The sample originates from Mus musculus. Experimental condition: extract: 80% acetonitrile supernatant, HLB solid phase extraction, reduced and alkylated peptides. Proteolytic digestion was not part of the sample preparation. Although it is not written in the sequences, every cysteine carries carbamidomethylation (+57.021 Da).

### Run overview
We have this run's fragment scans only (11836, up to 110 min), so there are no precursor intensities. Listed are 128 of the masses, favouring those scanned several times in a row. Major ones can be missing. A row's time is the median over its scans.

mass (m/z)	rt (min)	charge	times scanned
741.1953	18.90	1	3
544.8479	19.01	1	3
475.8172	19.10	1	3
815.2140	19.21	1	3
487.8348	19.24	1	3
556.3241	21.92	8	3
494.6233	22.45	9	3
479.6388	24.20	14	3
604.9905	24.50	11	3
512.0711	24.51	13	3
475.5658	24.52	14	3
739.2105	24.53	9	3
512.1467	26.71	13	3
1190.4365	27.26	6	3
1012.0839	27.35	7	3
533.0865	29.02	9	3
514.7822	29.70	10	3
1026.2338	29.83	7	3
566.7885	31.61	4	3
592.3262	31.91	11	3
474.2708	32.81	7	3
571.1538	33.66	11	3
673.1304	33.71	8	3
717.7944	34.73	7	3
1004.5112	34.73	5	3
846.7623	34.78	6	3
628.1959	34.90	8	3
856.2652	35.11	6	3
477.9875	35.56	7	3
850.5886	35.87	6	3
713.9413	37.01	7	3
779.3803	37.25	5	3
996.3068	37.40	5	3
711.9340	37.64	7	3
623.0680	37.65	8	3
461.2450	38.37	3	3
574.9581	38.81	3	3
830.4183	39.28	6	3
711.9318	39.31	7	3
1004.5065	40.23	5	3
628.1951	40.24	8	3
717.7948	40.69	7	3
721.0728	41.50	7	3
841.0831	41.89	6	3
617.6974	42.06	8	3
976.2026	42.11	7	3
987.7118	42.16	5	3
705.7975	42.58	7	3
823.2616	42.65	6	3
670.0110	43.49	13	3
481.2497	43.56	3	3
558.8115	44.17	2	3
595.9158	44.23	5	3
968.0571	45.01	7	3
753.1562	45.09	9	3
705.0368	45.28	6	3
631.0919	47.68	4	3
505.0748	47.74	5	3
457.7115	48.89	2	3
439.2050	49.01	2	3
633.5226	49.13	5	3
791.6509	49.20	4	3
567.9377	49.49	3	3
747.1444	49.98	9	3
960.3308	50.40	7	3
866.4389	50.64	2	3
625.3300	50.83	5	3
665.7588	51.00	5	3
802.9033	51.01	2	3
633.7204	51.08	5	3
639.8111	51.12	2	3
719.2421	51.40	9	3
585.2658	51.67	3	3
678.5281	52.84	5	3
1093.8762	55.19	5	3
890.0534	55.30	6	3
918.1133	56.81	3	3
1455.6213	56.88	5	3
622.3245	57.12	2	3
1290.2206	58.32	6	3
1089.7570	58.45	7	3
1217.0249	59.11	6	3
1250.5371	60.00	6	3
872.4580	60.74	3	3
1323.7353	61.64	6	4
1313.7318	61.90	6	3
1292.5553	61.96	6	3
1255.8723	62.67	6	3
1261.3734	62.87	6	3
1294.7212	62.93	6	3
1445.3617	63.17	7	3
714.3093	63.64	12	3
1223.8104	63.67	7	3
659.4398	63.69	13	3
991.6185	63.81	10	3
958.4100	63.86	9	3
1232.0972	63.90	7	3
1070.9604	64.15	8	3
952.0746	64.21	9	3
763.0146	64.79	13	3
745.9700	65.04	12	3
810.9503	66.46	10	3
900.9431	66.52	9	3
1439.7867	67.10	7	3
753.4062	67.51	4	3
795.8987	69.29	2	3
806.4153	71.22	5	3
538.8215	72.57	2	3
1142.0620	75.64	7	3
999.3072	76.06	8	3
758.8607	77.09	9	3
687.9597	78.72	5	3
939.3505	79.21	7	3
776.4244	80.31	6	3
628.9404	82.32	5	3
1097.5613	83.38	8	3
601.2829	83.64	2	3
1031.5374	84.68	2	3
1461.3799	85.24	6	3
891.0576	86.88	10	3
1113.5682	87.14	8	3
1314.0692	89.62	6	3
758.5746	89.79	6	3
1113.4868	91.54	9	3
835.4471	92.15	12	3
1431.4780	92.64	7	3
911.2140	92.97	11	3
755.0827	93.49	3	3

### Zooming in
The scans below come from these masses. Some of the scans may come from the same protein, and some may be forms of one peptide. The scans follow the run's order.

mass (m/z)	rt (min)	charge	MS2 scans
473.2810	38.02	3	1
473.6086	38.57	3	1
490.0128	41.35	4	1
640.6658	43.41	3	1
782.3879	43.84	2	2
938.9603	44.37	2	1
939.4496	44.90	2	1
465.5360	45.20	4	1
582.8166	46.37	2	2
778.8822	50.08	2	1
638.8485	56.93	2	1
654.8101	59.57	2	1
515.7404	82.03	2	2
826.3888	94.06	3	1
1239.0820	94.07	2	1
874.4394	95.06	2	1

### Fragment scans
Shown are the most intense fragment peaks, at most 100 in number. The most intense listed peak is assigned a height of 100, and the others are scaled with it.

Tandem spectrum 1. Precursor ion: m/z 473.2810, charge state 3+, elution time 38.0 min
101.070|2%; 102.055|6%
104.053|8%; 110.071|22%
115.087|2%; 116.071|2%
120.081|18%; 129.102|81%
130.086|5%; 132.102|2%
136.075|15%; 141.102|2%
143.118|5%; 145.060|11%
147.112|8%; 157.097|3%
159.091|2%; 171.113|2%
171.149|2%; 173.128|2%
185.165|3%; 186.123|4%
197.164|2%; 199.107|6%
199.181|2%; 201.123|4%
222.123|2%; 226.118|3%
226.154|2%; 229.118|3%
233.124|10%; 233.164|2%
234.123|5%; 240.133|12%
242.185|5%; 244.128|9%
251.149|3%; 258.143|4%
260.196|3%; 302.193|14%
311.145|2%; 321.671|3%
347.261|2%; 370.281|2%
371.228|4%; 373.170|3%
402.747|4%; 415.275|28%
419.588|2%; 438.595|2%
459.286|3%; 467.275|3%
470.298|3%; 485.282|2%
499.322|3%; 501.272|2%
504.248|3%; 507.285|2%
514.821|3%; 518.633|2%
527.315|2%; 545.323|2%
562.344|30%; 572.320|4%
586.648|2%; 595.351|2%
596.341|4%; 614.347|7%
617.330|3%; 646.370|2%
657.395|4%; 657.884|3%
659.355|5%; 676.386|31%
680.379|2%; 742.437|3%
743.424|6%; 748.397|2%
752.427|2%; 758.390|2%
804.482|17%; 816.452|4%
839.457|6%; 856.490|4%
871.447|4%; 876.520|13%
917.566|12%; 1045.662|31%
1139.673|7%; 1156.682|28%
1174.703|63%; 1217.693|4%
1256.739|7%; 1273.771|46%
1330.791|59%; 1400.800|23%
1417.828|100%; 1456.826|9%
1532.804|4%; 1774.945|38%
Leading candidate: SGVEKLKNFLQR-[Amidated]
Probability: 99%
Assignments: imm(Q) 101.070, imm(E) 102.055, imm(F) 120.081, internal GV-CO 129.102, b2 145.060, internal GV 157.097, internal VE-CO 201.123, b3-H2O 226.118, internal VE 229.118, internal EK-H2O 240.133, internal KL 242.185, b3 244.128, internal EK 258.143, y2 302.193, internal KLK 370.281, internal EKL 371.228, b4 373.170, y6++ 402.747, y3 415.275, y7++ 459.286, precursor-H2O+++ 467.275, internal VEKL 470.298, internal EKLK 499.322, y8-NH3++ 514.821, y4-NH3 545.323, y4 562.344, b6-H2O 596.341, b6 614.347, y5-NH3 659.355, y5 676.386, b7 742.437, y6 804.482, b8-NH3 839.457, b8 856.490, y7 917.566, y8 1045.662, y9-H2O 1156.682, y9 1174.703, y10-NH3 1256.739, y10 1273.771, y11 1330.791, precursor 1417.828

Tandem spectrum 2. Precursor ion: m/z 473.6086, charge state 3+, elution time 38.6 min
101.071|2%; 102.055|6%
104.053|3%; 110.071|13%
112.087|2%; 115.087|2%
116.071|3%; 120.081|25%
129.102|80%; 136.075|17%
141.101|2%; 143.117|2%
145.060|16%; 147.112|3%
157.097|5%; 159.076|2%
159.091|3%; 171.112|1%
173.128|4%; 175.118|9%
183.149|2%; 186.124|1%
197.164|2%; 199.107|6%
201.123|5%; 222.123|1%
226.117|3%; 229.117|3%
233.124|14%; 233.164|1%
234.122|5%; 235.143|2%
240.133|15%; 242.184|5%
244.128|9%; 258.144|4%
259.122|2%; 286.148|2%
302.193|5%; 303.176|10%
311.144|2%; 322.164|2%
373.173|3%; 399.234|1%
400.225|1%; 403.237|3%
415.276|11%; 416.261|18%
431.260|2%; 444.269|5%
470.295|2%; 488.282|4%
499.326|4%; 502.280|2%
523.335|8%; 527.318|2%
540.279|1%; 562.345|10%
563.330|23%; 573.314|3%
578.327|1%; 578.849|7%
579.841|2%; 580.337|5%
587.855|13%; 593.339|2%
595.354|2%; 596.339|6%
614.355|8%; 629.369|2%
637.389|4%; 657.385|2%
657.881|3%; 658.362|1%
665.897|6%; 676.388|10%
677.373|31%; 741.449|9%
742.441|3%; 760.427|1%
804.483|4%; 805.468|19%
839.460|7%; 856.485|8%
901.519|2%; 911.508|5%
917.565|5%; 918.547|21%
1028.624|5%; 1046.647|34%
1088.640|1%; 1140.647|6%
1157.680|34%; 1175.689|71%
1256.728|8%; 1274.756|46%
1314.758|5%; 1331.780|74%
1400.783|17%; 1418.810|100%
Relative to scan 1, this peptide measures about 0.98 Da heavier. Shared peaks include that scan's b2, b3, b4, b6, b7 and b8. Moved by the same mass: that scan's y2 to 303.176, y3 to 416.261, y4 to 563.330, y5 to 677.373, y6 to 805.468.
Leading candidate: SGVEKLKNFLQR
Probability: 99%
Assignments: imm(Q) 101.071, imm(E) 102.055, imm(R-NH3) 112.087, imm(F) 120.081, internal GV-CO 129.102, b2 145.060, internal GV 157.097, y1 175.118, internal VE-CO 201.123, b3-H2O 226.117, internal VE 229.117, internal EK-H2O 240.133, internal KL 242.184, b3 244.128, internal EK 258.144, y2-NH3 286.148, y2 303.176, b4 373.173, y3-NH3 399.234, y6++ 403.237, y3 416.261, internal VEKL 470.295, internal EKLK 499.326, b9++ 502.280, y4 563.330, y9-NH3++ 579.841, b6-H2O 596.339, b6 614.355, y10-NH3++ 629.369, y11-H2O++ 657.385, y11-NH3++ 657.881, y5 677.373, b7 742.441, y6 805.468, b8-NH3 839.460, b8 856.485, y7-NH3 901.519, y7 918.547, y8 1046.647, y9-H2O 1157.680, y9 1175.689, y10 1274.756, y11-NH3 1314.758, y11 1331.780, precursor 1418.810

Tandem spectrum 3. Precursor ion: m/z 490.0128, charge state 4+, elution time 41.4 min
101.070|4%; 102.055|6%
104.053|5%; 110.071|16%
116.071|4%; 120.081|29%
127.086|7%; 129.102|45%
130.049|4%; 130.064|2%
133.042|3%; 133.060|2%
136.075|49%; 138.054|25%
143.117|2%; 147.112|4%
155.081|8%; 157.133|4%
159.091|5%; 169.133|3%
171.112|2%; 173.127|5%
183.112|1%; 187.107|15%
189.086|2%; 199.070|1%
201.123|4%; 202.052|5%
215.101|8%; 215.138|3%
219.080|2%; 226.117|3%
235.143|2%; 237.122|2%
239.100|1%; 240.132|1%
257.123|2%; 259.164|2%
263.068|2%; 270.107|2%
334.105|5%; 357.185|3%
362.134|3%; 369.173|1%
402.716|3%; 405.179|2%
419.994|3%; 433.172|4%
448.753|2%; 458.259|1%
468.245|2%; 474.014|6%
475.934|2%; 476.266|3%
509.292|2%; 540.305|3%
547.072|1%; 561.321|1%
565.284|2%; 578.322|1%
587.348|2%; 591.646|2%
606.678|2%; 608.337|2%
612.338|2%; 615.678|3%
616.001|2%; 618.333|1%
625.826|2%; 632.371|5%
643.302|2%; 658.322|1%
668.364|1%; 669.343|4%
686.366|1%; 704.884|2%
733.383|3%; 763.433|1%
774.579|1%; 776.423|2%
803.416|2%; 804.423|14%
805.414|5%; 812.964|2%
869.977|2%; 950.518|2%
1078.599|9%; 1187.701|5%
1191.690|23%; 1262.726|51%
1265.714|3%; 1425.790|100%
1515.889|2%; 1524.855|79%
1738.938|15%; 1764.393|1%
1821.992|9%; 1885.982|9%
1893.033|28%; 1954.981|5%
Leading candidate: AM[Oxidation]DVVYALKRQGRTLYG
Probability: 99%
Assignments: imm(Q) 101.070, imm(M) 104.053, imm(Y) 136.075, b2-CH4SO 155.081, internal DV-CO 187.107, internal DV 215.101, internal TL 215.138, b2 219.080, y2 239.100, internal M[Oxidation]D 263.068, b3-CH4SO 270.107, b3 334.105, internal M[Oxidation]DV 362.134, b4-CH4SO 369.173, a4 405.179, b4 433.172, b5-CH4SO 468.245, precursor-CH4SO++++ 474.014, y12+++ 475.934, y12+++ 13C 476.266, y10-H2O++ 587.348, y12-NH3++ 704.884, b14++ 803.416, y15++ 869.977, y8 950.518, y9 1078.599, y10 1191.690, y11 1262.726, y12 1425.790, y13 1524.855, y15 1738.938, y16-CH4SO 1821.992, y16 1885.982

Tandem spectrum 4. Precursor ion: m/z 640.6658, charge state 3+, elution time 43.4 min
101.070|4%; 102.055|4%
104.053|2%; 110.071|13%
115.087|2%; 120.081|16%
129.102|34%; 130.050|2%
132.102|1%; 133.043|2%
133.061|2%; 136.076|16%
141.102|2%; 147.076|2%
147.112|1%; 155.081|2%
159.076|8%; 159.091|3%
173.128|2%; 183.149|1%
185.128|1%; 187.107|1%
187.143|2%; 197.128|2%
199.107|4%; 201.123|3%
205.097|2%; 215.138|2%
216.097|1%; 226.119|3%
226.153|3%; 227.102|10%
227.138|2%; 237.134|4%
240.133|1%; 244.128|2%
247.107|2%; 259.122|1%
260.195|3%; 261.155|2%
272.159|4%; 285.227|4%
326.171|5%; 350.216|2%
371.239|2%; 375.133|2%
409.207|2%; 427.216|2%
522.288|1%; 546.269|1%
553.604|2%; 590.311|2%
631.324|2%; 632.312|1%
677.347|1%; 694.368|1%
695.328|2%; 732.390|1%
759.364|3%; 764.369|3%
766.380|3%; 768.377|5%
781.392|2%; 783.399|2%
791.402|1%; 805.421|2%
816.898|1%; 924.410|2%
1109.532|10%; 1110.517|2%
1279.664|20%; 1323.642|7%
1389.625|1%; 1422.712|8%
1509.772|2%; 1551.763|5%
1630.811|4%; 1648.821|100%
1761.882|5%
Leading candidate: TGLPEVTIGKCSSNTDKI
Probability: 99%
Assignments: imm(E) 102.055, y1 132.102, imm(C(cam)) 133.043, b2 159.076, internal VT-CO 173.128, internal TI-CO 187.143, internal TI-H2O 197.128, internal PE-CO 199.107, internal VT 201.123, internal TI 215.138, internal NT 216.097, internal PE 227.102, internal DK 244.128, y2 260.195, b3 272.159, internal PEV 326.171, internal PEVT 427.216, y10-H2O++ 546.269, y5 590.311, y6 677.347, y7 764.369, y8 924.410, y10 1109.532, y12 1323.642, y13 1422.712, y14 1551.763, y15-H2O 1630.811, y15 1648.821, y16 1761.882

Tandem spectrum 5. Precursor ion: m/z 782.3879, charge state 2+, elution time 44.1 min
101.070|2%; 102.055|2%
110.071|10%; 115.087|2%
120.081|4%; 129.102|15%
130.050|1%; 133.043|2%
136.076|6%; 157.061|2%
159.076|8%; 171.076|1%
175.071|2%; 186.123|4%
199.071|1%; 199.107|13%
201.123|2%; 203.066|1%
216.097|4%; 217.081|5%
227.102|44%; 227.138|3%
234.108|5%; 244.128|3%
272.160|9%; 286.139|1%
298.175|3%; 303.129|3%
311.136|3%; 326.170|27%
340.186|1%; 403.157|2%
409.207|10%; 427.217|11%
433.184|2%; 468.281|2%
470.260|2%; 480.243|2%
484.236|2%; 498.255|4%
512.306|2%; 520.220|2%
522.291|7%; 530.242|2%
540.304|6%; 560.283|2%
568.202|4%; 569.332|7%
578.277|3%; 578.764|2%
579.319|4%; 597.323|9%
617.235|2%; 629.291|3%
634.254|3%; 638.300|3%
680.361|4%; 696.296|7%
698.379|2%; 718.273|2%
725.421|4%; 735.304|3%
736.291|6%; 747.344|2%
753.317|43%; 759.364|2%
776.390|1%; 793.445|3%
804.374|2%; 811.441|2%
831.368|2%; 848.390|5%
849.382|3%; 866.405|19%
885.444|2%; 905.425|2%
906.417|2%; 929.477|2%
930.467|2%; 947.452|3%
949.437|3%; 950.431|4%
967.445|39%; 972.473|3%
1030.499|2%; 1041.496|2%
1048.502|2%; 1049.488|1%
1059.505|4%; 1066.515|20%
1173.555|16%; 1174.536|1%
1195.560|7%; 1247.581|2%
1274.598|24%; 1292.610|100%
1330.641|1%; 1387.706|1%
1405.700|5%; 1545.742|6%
Compared with scan 4, this peptide measures about 356.21 Da lighter. Recurring here: scan 4's b2 and b3. Moved by the same mass: scan 4's y8 to 568.202 (y5 here), y10 to 753.317 (y7 here), y12 to 967.445 (y9 here), y13 to 1066.515 (y10 here), y14 to 1195.560 (y11 here).
Leading candidate: TGLPEVTIGKCSSNT
Probability: 99%
Assignments: y1-H2O 102.055, imm(C(cam)) 133.043, internal SS-H2O 157.061, b2 159.076, internal SS 175.071, internal GK 186.123, internal PE-CO 199.107, internal VT 201.123, y2-H2O 216.097, y2-NH3 217.081, internal PE 227.102, y2 234.108, b3 272.160, y3-H2O 303.129, internal PEV 326.170, internal LPE 340.186, internal PEVT 427.217, internal GKCS 433.184, a5 470.260, b5-H2O 480.243, b5 498.255, internal PEVTI 540.304, y5 568.202, b6 597.323, y12-NH3++ 638.300, b7-H2O 680.361, y6 696.296, y7-H2O 735.304, y7-NH3 736.291, y7 753.317, b8-H2O 793.445, y8-H2O 848.390, y8-NH3 849.382, y8 866.405, y9-H2O 949.437, y9-NH3 950.431, y9 967.445, y10-H2O 1048.502, y10-NH3 1049.488, y10 1066.515, y11 1195.560, y12-H2O 1274.598, y12 1292.610, y13 1405.700

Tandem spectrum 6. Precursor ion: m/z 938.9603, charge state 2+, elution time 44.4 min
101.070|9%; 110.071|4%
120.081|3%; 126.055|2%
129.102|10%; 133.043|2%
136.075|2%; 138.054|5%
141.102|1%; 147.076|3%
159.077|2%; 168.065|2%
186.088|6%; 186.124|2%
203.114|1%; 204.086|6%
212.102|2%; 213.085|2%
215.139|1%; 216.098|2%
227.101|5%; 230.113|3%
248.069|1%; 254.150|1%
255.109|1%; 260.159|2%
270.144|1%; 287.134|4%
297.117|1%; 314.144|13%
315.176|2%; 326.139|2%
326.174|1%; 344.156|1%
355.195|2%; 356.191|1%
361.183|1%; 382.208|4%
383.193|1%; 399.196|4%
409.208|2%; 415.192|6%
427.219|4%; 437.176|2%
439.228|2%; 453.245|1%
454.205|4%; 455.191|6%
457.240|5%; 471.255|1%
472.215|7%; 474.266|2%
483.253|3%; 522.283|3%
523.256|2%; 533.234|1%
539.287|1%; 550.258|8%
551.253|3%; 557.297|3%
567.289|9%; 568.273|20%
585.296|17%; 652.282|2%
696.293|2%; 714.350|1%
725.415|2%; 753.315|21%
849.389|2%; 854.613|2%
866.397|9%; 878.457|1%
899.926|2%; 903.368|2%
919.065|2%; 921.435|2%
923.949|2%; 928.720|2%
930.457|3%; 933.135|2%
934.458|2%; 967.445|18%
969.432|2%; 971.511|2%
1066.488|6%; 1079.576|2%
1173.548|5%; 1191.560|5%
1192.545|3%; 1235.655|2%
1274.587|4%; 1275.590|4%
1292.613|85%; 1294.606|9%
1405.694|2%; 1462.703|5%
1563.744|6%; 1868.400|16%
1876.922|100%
Relative to scan 5, this peptide measures about 313.14 Da heavier. Shared peaks include scan 5's y6, y7, y8, y9, y12 and y13. Shifted by that mass: scan 5's b2 to 472.215 (b5 here), b3 to 585.296 (b6 here).
Leading candidate: NAQTGLPEVTIGKCSSNT
Probability: 99%
Assignments: imm(Q) 101.070, imm(C(cam)) 133.043, internal TG 159.077, b2 186.088, internal GK 186.124, internal QT-H2O 212.102, internal TI 215.139, y2-H2O 216.098, internal PE 227.101, internal QT 230.113, internal CS 248.069, internal QTG 287.134, b3-NH3 297.117, b3 314.144, b4 415.192, internal PEVT 427.219, b5-H2O 454.205, b5-NH3 455.191, b5 472.215, a6 557.297, b6-H2O 567.289, b6-NH3 568.273, b6 585.296, y6 696.293, y7 753.315, y8 866.397, y9 967.445, y12-H2O 1274.587, y12-NH3 1275.590, y12 1292.613, y13 1405.694, y14 1462.703, y15 1563.744

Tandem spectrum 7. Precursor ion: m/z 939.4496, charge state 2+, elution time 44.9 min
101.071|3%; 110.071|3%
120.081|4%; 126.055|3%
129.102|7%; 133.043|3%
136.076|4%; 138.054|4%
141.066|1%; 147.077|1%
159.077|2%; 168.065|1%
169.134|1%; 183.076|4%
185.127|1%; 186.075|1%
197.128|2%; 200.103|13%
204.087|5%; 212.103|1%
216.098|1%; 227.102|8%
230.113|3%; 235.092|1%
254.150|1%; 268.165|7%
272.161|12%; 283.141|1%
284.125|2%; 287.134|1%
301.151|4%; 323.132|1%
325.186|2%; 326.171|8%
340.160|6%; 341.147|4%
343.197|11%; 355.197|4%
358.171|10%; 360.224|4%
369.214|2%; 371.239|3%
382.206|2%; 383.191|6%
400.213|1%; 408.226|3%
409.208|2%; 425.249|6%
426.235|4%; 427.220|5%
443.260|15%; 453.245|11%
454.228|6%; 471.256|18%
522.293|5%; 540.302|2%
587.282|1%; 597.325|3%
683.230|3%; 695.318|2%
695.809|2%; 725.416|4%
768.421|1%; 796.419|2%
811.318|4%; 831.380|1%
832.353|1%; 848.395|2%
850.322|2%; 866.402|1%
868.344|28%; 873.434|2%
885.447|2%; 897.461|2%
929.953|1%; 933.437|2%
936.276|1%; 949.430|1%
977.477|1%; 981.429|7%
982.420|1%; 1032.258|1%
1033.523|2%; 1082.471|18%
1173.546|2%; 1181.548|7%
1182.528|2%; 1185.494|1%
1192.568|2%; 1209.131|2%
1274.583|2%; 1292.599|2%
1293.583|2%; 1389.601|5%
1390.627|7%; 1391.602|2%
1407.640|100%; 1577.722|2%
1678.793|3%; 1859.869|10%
Leading candidate: AQTGLPEVTIGKCSSNTD
Probability: 99%
Assignments: imm(Q) 101.071, imm(C(cam)) 133.043, internal TG-H2O 141.066, internal TG 159.077, b2-NH3 183.076, b2 200.103, internal QT-H2O 212.103, internal NT 216.098, internal PE 227.102, internal QT 230.113, y2 235.092, internal TGL-H2O 254.150, internal GLP 268.165, internal TGL 272.161, b3-H2O 283.141, b3-NH3 284.125, internal QTG 287.134, b3 301.151, internal PEV 326.171, b4-H2O 340.160, b4-NH3 341.147, b4 358.171, internal TGLP 369.214, internal PEVT 427.220, a5 443.260, b5-H2O 453.245, b5-NH3 454.228, b5 471.256, internal PEVTI 540.302, internal PEVTIG 597.325, y6 683.230, y13-H2O++ 695.318, y13-NH3++ 695.809, a8 768.421, b8 796.419, y7 811.318, y16-NH3++ 831.380, y8 868.344, b9 897.461, y9 981.429, y10 1082.471, y11 1181.548, y13 1407.640, y16 1678.793

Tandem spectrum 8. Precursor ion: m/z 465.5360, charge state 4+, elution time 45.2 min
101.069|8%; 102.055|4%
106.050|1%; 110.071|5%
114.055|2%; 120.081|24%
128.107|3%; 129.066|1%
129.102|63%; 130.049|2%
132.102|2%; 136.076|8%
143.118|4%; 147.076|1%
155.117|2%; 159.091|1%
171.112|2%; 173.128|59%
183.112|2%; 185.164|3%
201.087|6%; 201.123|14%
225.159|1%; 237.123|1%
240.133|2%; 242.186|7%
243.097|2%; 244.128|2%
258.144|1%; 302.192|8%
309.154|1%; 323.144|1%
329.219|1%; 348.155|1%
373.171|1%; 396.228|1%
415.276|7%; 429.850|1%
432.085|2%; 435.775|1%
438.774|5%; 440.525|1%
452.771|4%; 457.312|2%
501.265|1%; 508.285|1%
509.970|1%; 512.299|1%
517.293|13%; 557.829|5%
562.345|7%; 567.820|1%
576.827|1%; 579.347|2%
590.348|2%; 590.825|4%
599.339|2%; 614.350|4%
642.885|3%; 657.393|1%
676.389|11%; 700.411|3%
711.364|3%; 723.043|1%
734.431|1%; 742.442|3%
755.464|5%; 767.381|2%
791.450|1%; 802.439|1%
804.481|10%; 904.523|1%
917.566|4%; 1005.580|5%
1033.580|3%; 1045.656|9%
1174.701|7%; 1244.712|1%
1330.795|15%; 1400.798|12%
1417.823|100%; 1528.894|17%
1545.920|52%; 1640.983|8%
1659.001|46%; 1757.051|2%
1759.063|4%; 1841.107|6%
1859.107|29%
Relative to scan 1, the neutral mass is about 441.29 Da heavier. Recurring here: that scan's y3, y4, y5, y6, y7, y8, y9 and y11.
Leading candidate: TVIKSGVEKLKNFLQR-[Amidated]
Probability: 99%
Assignments: imm(Q) 101.069, imm(E) 102.055, imm(F) 120.081, a2 173.128, b2-H2O 183.112, b2 201.123, internal EK-H2O 240.133, internal IK 242.186, internal SGV 244.128, internal EK 258.144, y2 302.192, internal IKS 329.219, internal SGVE 373.171, y3 415.276, y4 562.345, y9-NH3++ 579.347, y5 676.389, y12-H2O++ 700.411, y6 804.481, y7 917.566, y8 1045.656, y9 1174.701, y11 1330.795, y12-NH3 1400.798, y12 1417.823, y13-NH3 1528.894, y13 1545.920, y14-H2O 1640.983, y14 1659.001, precursor 1859.107

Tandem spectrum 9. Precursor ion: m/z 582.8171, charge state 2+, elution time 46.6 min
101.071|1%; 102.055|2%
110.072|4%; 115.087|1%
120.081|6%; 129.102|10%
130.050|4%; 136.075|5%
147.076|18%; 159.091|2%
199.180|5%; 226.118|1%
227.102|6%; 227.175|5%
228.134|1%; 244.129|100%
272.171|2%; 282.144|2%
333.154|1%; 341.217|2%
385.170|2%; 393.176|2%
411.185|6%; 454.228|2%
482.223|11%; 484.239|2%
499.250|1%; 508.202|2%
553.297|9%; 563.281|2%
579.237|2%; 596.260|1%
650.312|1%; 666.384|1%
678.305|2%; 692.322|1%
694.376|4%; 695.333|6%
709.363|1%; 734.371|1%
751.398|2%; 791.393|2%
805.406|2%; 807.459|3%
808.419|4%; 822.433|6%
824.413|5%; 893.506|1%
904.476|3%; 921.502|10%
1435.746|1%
Leading candidate: ILNPPSEAVPQ
Probability: 95%
Assignments: imm(Q) 101.071, imm(E) 102.055, y1-NH3 130.050, y1 147.076, a2 199.180, y2-H2O 226.118, y2-NH3 227.102, b2 227.175, internal LN 228.134, y2 244.129, internal PPS 282.144, b3 341.217, internal PSEA 385.170, internal PPSE 411.185, internal PPSEA 482.223, internal PSEAV 484.239, b7-NH3 734.371, b7 751.398, b8-NH3 805.406, b8 822.433, y8 824.413, a9 893.506, b9-NH3 904.476, b9 921.502

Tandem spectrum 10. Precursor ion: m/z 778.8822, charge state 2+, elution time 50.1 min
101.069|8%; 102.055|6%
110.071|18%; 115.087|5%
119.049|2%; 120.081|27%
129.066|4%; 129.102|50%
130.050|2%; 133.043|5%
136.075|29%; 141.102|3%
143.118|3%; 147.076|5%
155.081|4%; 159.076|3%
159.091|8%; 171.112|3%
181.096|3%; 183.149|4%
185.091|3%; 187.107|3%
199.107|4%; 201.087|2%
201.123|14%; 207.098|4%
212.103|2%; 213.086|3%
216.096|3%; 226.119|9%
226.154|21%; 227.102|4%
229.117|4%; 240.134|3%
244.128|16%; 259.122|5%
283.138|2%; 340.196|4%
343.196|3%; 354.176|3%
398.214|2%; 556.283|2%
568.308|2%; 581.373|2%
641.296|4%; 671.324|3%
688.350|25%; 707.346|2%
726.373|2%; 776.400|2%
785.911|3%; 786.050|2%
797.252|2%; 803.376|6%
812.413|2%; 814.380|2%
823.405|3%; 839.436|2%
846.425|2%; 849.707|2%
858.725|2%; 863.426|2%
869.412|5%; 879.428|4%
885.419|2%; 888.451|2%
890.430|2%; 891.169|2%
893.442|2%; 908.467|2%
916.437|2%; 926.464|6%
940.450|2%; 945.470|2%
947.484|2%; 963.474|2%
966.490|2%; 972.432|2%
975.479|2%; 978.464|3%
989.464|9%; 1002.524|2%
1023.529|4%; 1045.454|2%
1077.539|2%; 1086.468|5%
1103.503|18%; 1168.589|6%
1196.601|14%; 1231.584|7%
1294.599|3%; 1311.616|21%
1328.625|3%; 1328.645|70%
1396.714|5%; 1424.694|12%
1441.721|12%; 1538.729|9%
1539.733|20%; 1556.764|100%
Leading candidate: DLPKNWDWRNVN
Probability: 99%
Assignments: imm(W) 159.091, a2 201.123, b2 229.117, internal PKN 340.196, b5 568.308, y5-NH3 671.324, y5 688.350, y6 803.376, b7 869.412, y7-NH3 972.432, y7 989.464, y8-NH3 1086.468, y8 1103.503, y9 1231.584, y10-NH3 1311.616, y10 1328.645, a11 1396.714, b11 1424.694, y11 1441.721, precursor 1556.764

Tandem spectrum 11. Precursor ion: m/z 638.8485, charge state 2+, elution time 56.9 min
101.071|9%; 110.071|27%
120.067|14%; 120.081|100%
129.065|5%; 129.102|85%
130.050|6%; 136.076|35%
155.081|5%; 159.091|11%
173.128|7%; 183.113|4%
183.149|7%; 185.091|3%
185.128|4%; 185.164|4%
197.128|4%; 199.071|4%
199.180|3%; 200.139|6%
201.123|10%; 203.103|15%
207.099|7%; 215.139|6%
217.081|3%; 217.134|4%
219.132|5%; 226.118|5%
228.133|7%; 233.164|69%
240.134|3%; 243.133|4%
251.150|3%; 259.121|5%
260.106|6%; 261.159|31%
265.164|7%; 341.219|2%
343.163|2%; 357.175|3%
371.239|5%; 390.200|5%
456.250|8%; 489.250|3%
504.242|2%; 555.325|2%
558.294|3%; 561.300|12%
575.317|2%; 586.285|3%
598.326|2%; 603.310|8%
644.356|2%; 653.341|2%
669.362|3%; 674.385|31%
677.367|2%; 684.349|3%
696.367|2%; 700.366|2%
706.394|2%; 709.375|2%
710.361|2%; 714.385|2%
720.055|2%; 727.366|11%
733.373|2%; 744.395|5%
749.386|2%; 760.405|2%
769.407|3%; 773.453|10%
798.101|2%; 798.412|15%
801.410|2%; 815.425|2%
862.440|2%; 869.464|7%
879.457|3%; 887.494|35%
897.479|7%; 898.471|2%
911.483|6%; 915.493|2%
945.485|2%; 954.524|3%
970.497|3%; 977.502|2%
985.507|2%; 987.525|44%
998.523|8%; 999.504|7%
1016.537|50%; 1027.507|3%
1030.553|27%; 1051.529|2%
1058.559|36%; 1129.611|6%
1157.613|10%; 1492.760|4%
Leading candidate: FLENVIRDAVT
Probability: 99%
Assignments: y1 120.067, imm(F) 120.081, y2-H2O 201.123, internal LE-CO 215.139, y2 219.132, a2 233.164, internal LE 243.133, b2 261.159, internal ENV 343.163, internal LEN 357.175, b3 390.200, b4 504.242, y5 561.300, a5 575.317, b5-NH3 586.285, b5 603.310, y6 674.385, y7 773.453, y8 887.494, b8-NH3 970.497, b8 987.525, y9-H2O 998.523, y9-NH3 999.504, y9 1016.537, b9 1058.559, y10 1129.611, b10 1157.613

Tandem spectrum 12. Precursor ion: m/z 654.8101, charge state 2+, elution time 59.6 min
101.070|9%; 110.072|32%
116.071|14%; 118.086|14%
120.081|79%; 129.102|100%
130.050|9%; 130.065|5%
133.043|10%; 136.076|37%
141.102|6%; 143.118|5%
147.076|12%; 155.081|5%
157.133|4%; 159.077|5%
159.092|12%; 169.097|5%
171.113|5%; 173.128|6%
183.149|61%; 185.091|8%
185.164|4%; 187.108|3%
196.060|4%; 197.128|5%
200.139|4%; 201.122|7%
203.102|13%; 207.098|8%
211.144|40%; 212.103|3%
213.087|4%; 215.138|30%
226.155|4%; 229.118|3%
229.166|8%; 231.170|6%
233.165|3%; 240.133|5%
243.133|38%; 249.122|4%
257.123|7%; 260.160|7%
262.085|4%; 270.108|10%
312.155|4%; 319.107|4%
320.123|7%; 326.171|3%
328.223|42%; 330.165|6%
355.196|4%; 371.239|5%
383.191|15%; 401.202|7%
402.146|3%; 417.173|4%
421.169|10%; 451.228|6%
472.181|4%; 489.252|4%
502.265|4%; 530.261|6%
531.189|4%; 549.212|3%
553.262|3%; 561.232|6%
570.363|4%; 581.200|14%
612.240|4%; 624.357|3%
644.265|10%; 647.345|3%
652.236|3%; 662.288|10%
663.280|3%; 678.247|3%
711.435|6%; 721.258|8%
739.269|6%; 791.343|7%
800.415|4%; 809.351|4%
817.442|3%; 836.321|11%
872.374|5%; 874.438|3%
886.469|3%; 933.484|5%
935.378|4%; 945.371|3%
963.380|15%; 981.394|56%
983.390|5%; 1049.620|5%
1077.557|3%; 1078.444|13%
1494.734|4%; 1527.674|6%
Leading candidate: IESACTFGDPIV
Probability: 99%
Assignments: y1 118.086, imm(F) 120.081, imm(C(cam)) 133.043, a2 215.138, y2 231.170, b2 243.133, internal GDP 270.108, b3-H2O 312.155, internal SAC 319.107, internal FGD 320.123, internal DPI 326.171, y3 328.223, b3 330.165, b4-H2O 383.191, b4 401.202, internal FGDP 417.173, internal TFGD 421.169, b5 561.232, b6-H2O 644.265, y6 647.345, b6 662.288, b7-H2O 791.343, b7 809.351, b9-H2O 963.380, b9 981.394, b10 1078.444

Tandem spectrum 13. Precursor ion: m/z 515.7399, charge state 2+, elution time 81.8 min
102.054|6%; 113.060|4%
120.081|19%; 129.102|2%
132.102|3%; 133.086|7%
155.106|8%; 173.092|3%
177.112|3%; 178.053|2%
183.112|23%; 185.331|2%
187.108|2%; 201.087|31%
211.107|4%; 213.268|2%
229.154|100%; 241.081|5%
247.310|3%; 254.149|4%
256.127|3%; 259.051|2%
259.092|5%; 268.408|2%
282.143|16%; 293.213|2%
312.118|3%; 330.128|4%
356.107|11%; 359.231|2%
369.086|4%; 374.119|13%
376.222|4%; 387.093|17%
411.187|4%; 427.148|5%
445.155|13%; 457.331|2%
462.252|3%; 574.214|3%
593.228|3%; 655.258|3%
Leading candidate: [Gln->pyro-Glu]-QVAEEDFPL
Probability: 90%
Assignments: imm(E) 102.054, imm(F) 120.081, y1 132.102, internal AE-CO 173.092, a2 183.112, internal AE 201.087, b2 211.107, y2 229.154, internal EE-H2O 241.081, a3 254.149, internal EE 259.092, b3 282.143, internal AEE-H2O 312.118, internal AEE 330.128, internal EED-H2O 356.107, internal EED 374.119, y3 376.222, b4 411.187, internal AEED 445.155, b6 655.258

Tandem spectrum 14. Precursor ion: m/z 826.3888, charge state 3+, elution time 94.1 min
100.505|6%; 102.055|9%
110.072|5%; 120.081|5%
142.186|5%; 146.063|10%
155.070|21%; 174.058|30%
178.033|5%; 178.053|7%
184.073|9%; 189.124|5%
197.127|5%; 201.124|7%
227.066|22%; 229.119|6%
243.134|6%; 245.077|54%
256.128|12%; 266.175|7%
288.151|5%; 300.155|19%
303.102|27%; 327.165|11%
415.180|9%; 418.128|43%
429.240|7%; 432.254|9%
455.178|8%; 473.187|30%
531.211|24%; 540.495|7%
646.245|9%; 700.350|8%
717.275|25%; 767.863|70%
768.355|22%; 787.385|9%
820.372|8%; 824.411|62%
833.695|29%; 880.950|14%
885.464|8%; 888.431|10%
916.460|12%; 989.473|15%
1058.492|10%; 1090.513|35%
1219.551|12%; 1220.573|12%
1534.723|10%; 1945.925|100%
Leading candidate: [Acetyl]-MEDLDALLSDLETTTSHMSRLG
Probability: 99%
Assignments: imm(E) 102.055, imm(H) 110.072, a1 146.063, b1 174.058, y2 189.124, internal LS 201.124, internal ED-H2O 227.066, internal DL 229.119, internal LE 243.134, internal ED 245.077, internal LDA 300.155, b2 303.102, internal DLDA 415.180, b3 418.128, y4 432.254, internal EDLD 473.187, b4 531.211, b5 646.245, y6 700.350, b6 717.275, y14++ 767.863, y7 787.385, precursor-H2O+++ 820.372, y15++ 824.411, y16++ 880.950, y8 888.431, y17++ 916.460, y9 989.473, y10 1090.513, y11 1219.551, y14 1534.723

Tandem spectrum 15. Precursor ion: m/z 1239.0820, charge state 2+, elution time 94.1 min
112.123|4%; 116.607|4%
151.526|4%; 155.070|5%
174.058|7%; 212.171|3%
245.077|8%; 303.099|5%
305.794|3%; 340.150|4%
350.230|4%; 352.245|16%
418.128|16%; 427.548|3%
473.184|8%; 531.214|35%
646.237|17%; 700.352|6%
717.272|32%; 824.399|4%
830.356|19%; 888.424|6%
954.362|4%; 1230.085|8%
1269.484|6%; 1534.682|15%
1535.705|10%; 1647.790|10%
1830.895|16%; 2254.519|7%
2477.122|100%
The same neutral mass as scan 14, at another charge and at about the same time. Recurring here: scan 14's b2, b3, b4, b5, b6, y6, y8 and y15++.
Leading candidate: [Acetyl]-MEDLDALLSDLETTTSHMSRLG
Probability: 90%
Assignments: b1 174.058, internal ED 245.077, b2 303.099, b3 418.128, internal EDLD 473.184, b4 531.214, b5 646.237, y6 700.352, b6 717.272, y15++ 824.399, b7 830.356, y8 888.424, y15 1647.790

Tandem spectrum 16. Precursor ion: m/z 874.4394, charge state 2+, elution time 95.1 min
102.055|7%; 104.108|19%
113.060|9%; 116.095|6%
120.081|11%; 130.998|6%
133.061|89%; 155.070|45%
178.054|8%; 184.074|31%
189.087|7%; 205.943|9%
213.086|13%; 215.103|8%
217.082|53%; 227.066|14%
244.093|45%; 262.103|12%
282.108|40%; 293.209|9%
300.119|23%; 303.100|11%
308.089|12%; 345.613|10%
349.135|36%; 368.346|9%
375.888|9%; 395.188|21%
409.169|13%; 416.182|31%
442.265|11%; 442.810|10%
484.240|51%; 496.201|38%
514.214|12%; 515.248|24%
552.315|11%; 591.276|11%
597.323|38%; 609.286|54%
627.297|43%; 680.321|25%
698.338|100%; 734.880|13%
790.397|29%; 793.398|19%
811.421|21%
Leading candidate: [Acetyl]-ATPDSLALFTGLGLSEN
Probability: 99%
Assignments: imm(E) 102.055, imm(F) 120.081, y1 133.061, internal SE-CO 189.087, internal PD 213.086, b2 215.103, internal SE 217.082, y2-H2O 244.093, y2 262.103, internal PDS-H2O 282.108, internal PDS 300.119, y3 349.135, b4-H2O 409.169, internal PDSLA 484.240, b5-H2O 496.201, b5 514.214, internal PDSLAL 597.323, b6-H2O 609.286, b6 627.297, b7-H2O 680.321, b7 698.338, y8 790.397, b8 811.421

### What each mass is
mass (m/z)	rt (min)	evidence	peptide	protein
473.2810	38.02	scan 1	SGVEKLKNFLQR-[Amidated]	Mucl2
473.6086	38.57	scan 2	SGVEKLKNFLQR	Mucl2
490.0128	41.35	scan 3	AM[Oxidation]DVVYALKRQGRTLYG	H4c1
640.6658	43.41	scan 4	TGLPEVTIGKCSSNTDKI	Bpifa2
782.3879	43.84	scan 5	TGLPEVTIGKCSSNT	Bpifa2
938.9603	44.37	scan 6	NAQTGLPEVTIGKCSSNT	Bpifa2
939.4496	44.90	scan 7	AQTGLPEVTIGKCSSNTD	Bpifa2
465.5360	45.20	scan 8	TVIKSGVEKLKNFLQR-[Amidated]	Mucl2
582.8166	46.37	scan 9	ILNPPSEAVPQ	Bpifa2
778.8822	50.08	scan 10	DLPKNWDWRNVN	Ctsz
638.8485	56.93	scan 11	FLENVIRDAVT	H4c1
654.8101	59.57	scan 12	IESACTFGDPIV	Ctsz
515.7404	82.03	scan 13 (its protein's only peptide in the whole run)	[Gln->pyro-Glu]-QVAEEDFPL	Reg2 (rests on one peptide)
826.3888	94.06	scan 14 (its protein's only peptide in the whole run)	[Acetyl]-MEDLDALLSDLETTTSHMSRLG	Tgfb1i1 (rests on one peptide)
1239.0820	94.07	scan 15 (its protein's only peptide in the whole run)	[Acetyl]-MEDLDALLSDLETTTSHMSRLG	Tgfb1i1 (rests on one peptide)
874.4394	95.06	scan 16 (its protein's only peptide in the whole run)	[Acetyl]-ATPDSLALFTGLGLSEN	Qars1 (rests on one peptide)

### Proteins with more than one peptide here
- Scans 1, 2 and 8: 2 peptides of Mucin-like protein 2 (Mucl2, P02815). These scans cover residues 122-137 of its 138 residues.
- Scans 3 and 11: 2 peptides of Histone H4 (H4c1, P62806). These scans cover residues 62-72 and 84-100 of its 103 residues.
- Scans 4, 5, 6, 7 and 9: 5 peptides of BPI fold-containing family A member 2 (Bpifa2, P07743). These scans cover residues 34-44 and 148-168 of its 235 residues.
- Scans 10 and 12: 2 peptides of Cathepsin Z (Ctsz, Q9WUU7). These scans cover residues 63-74 and 295-306 of its 306 residues.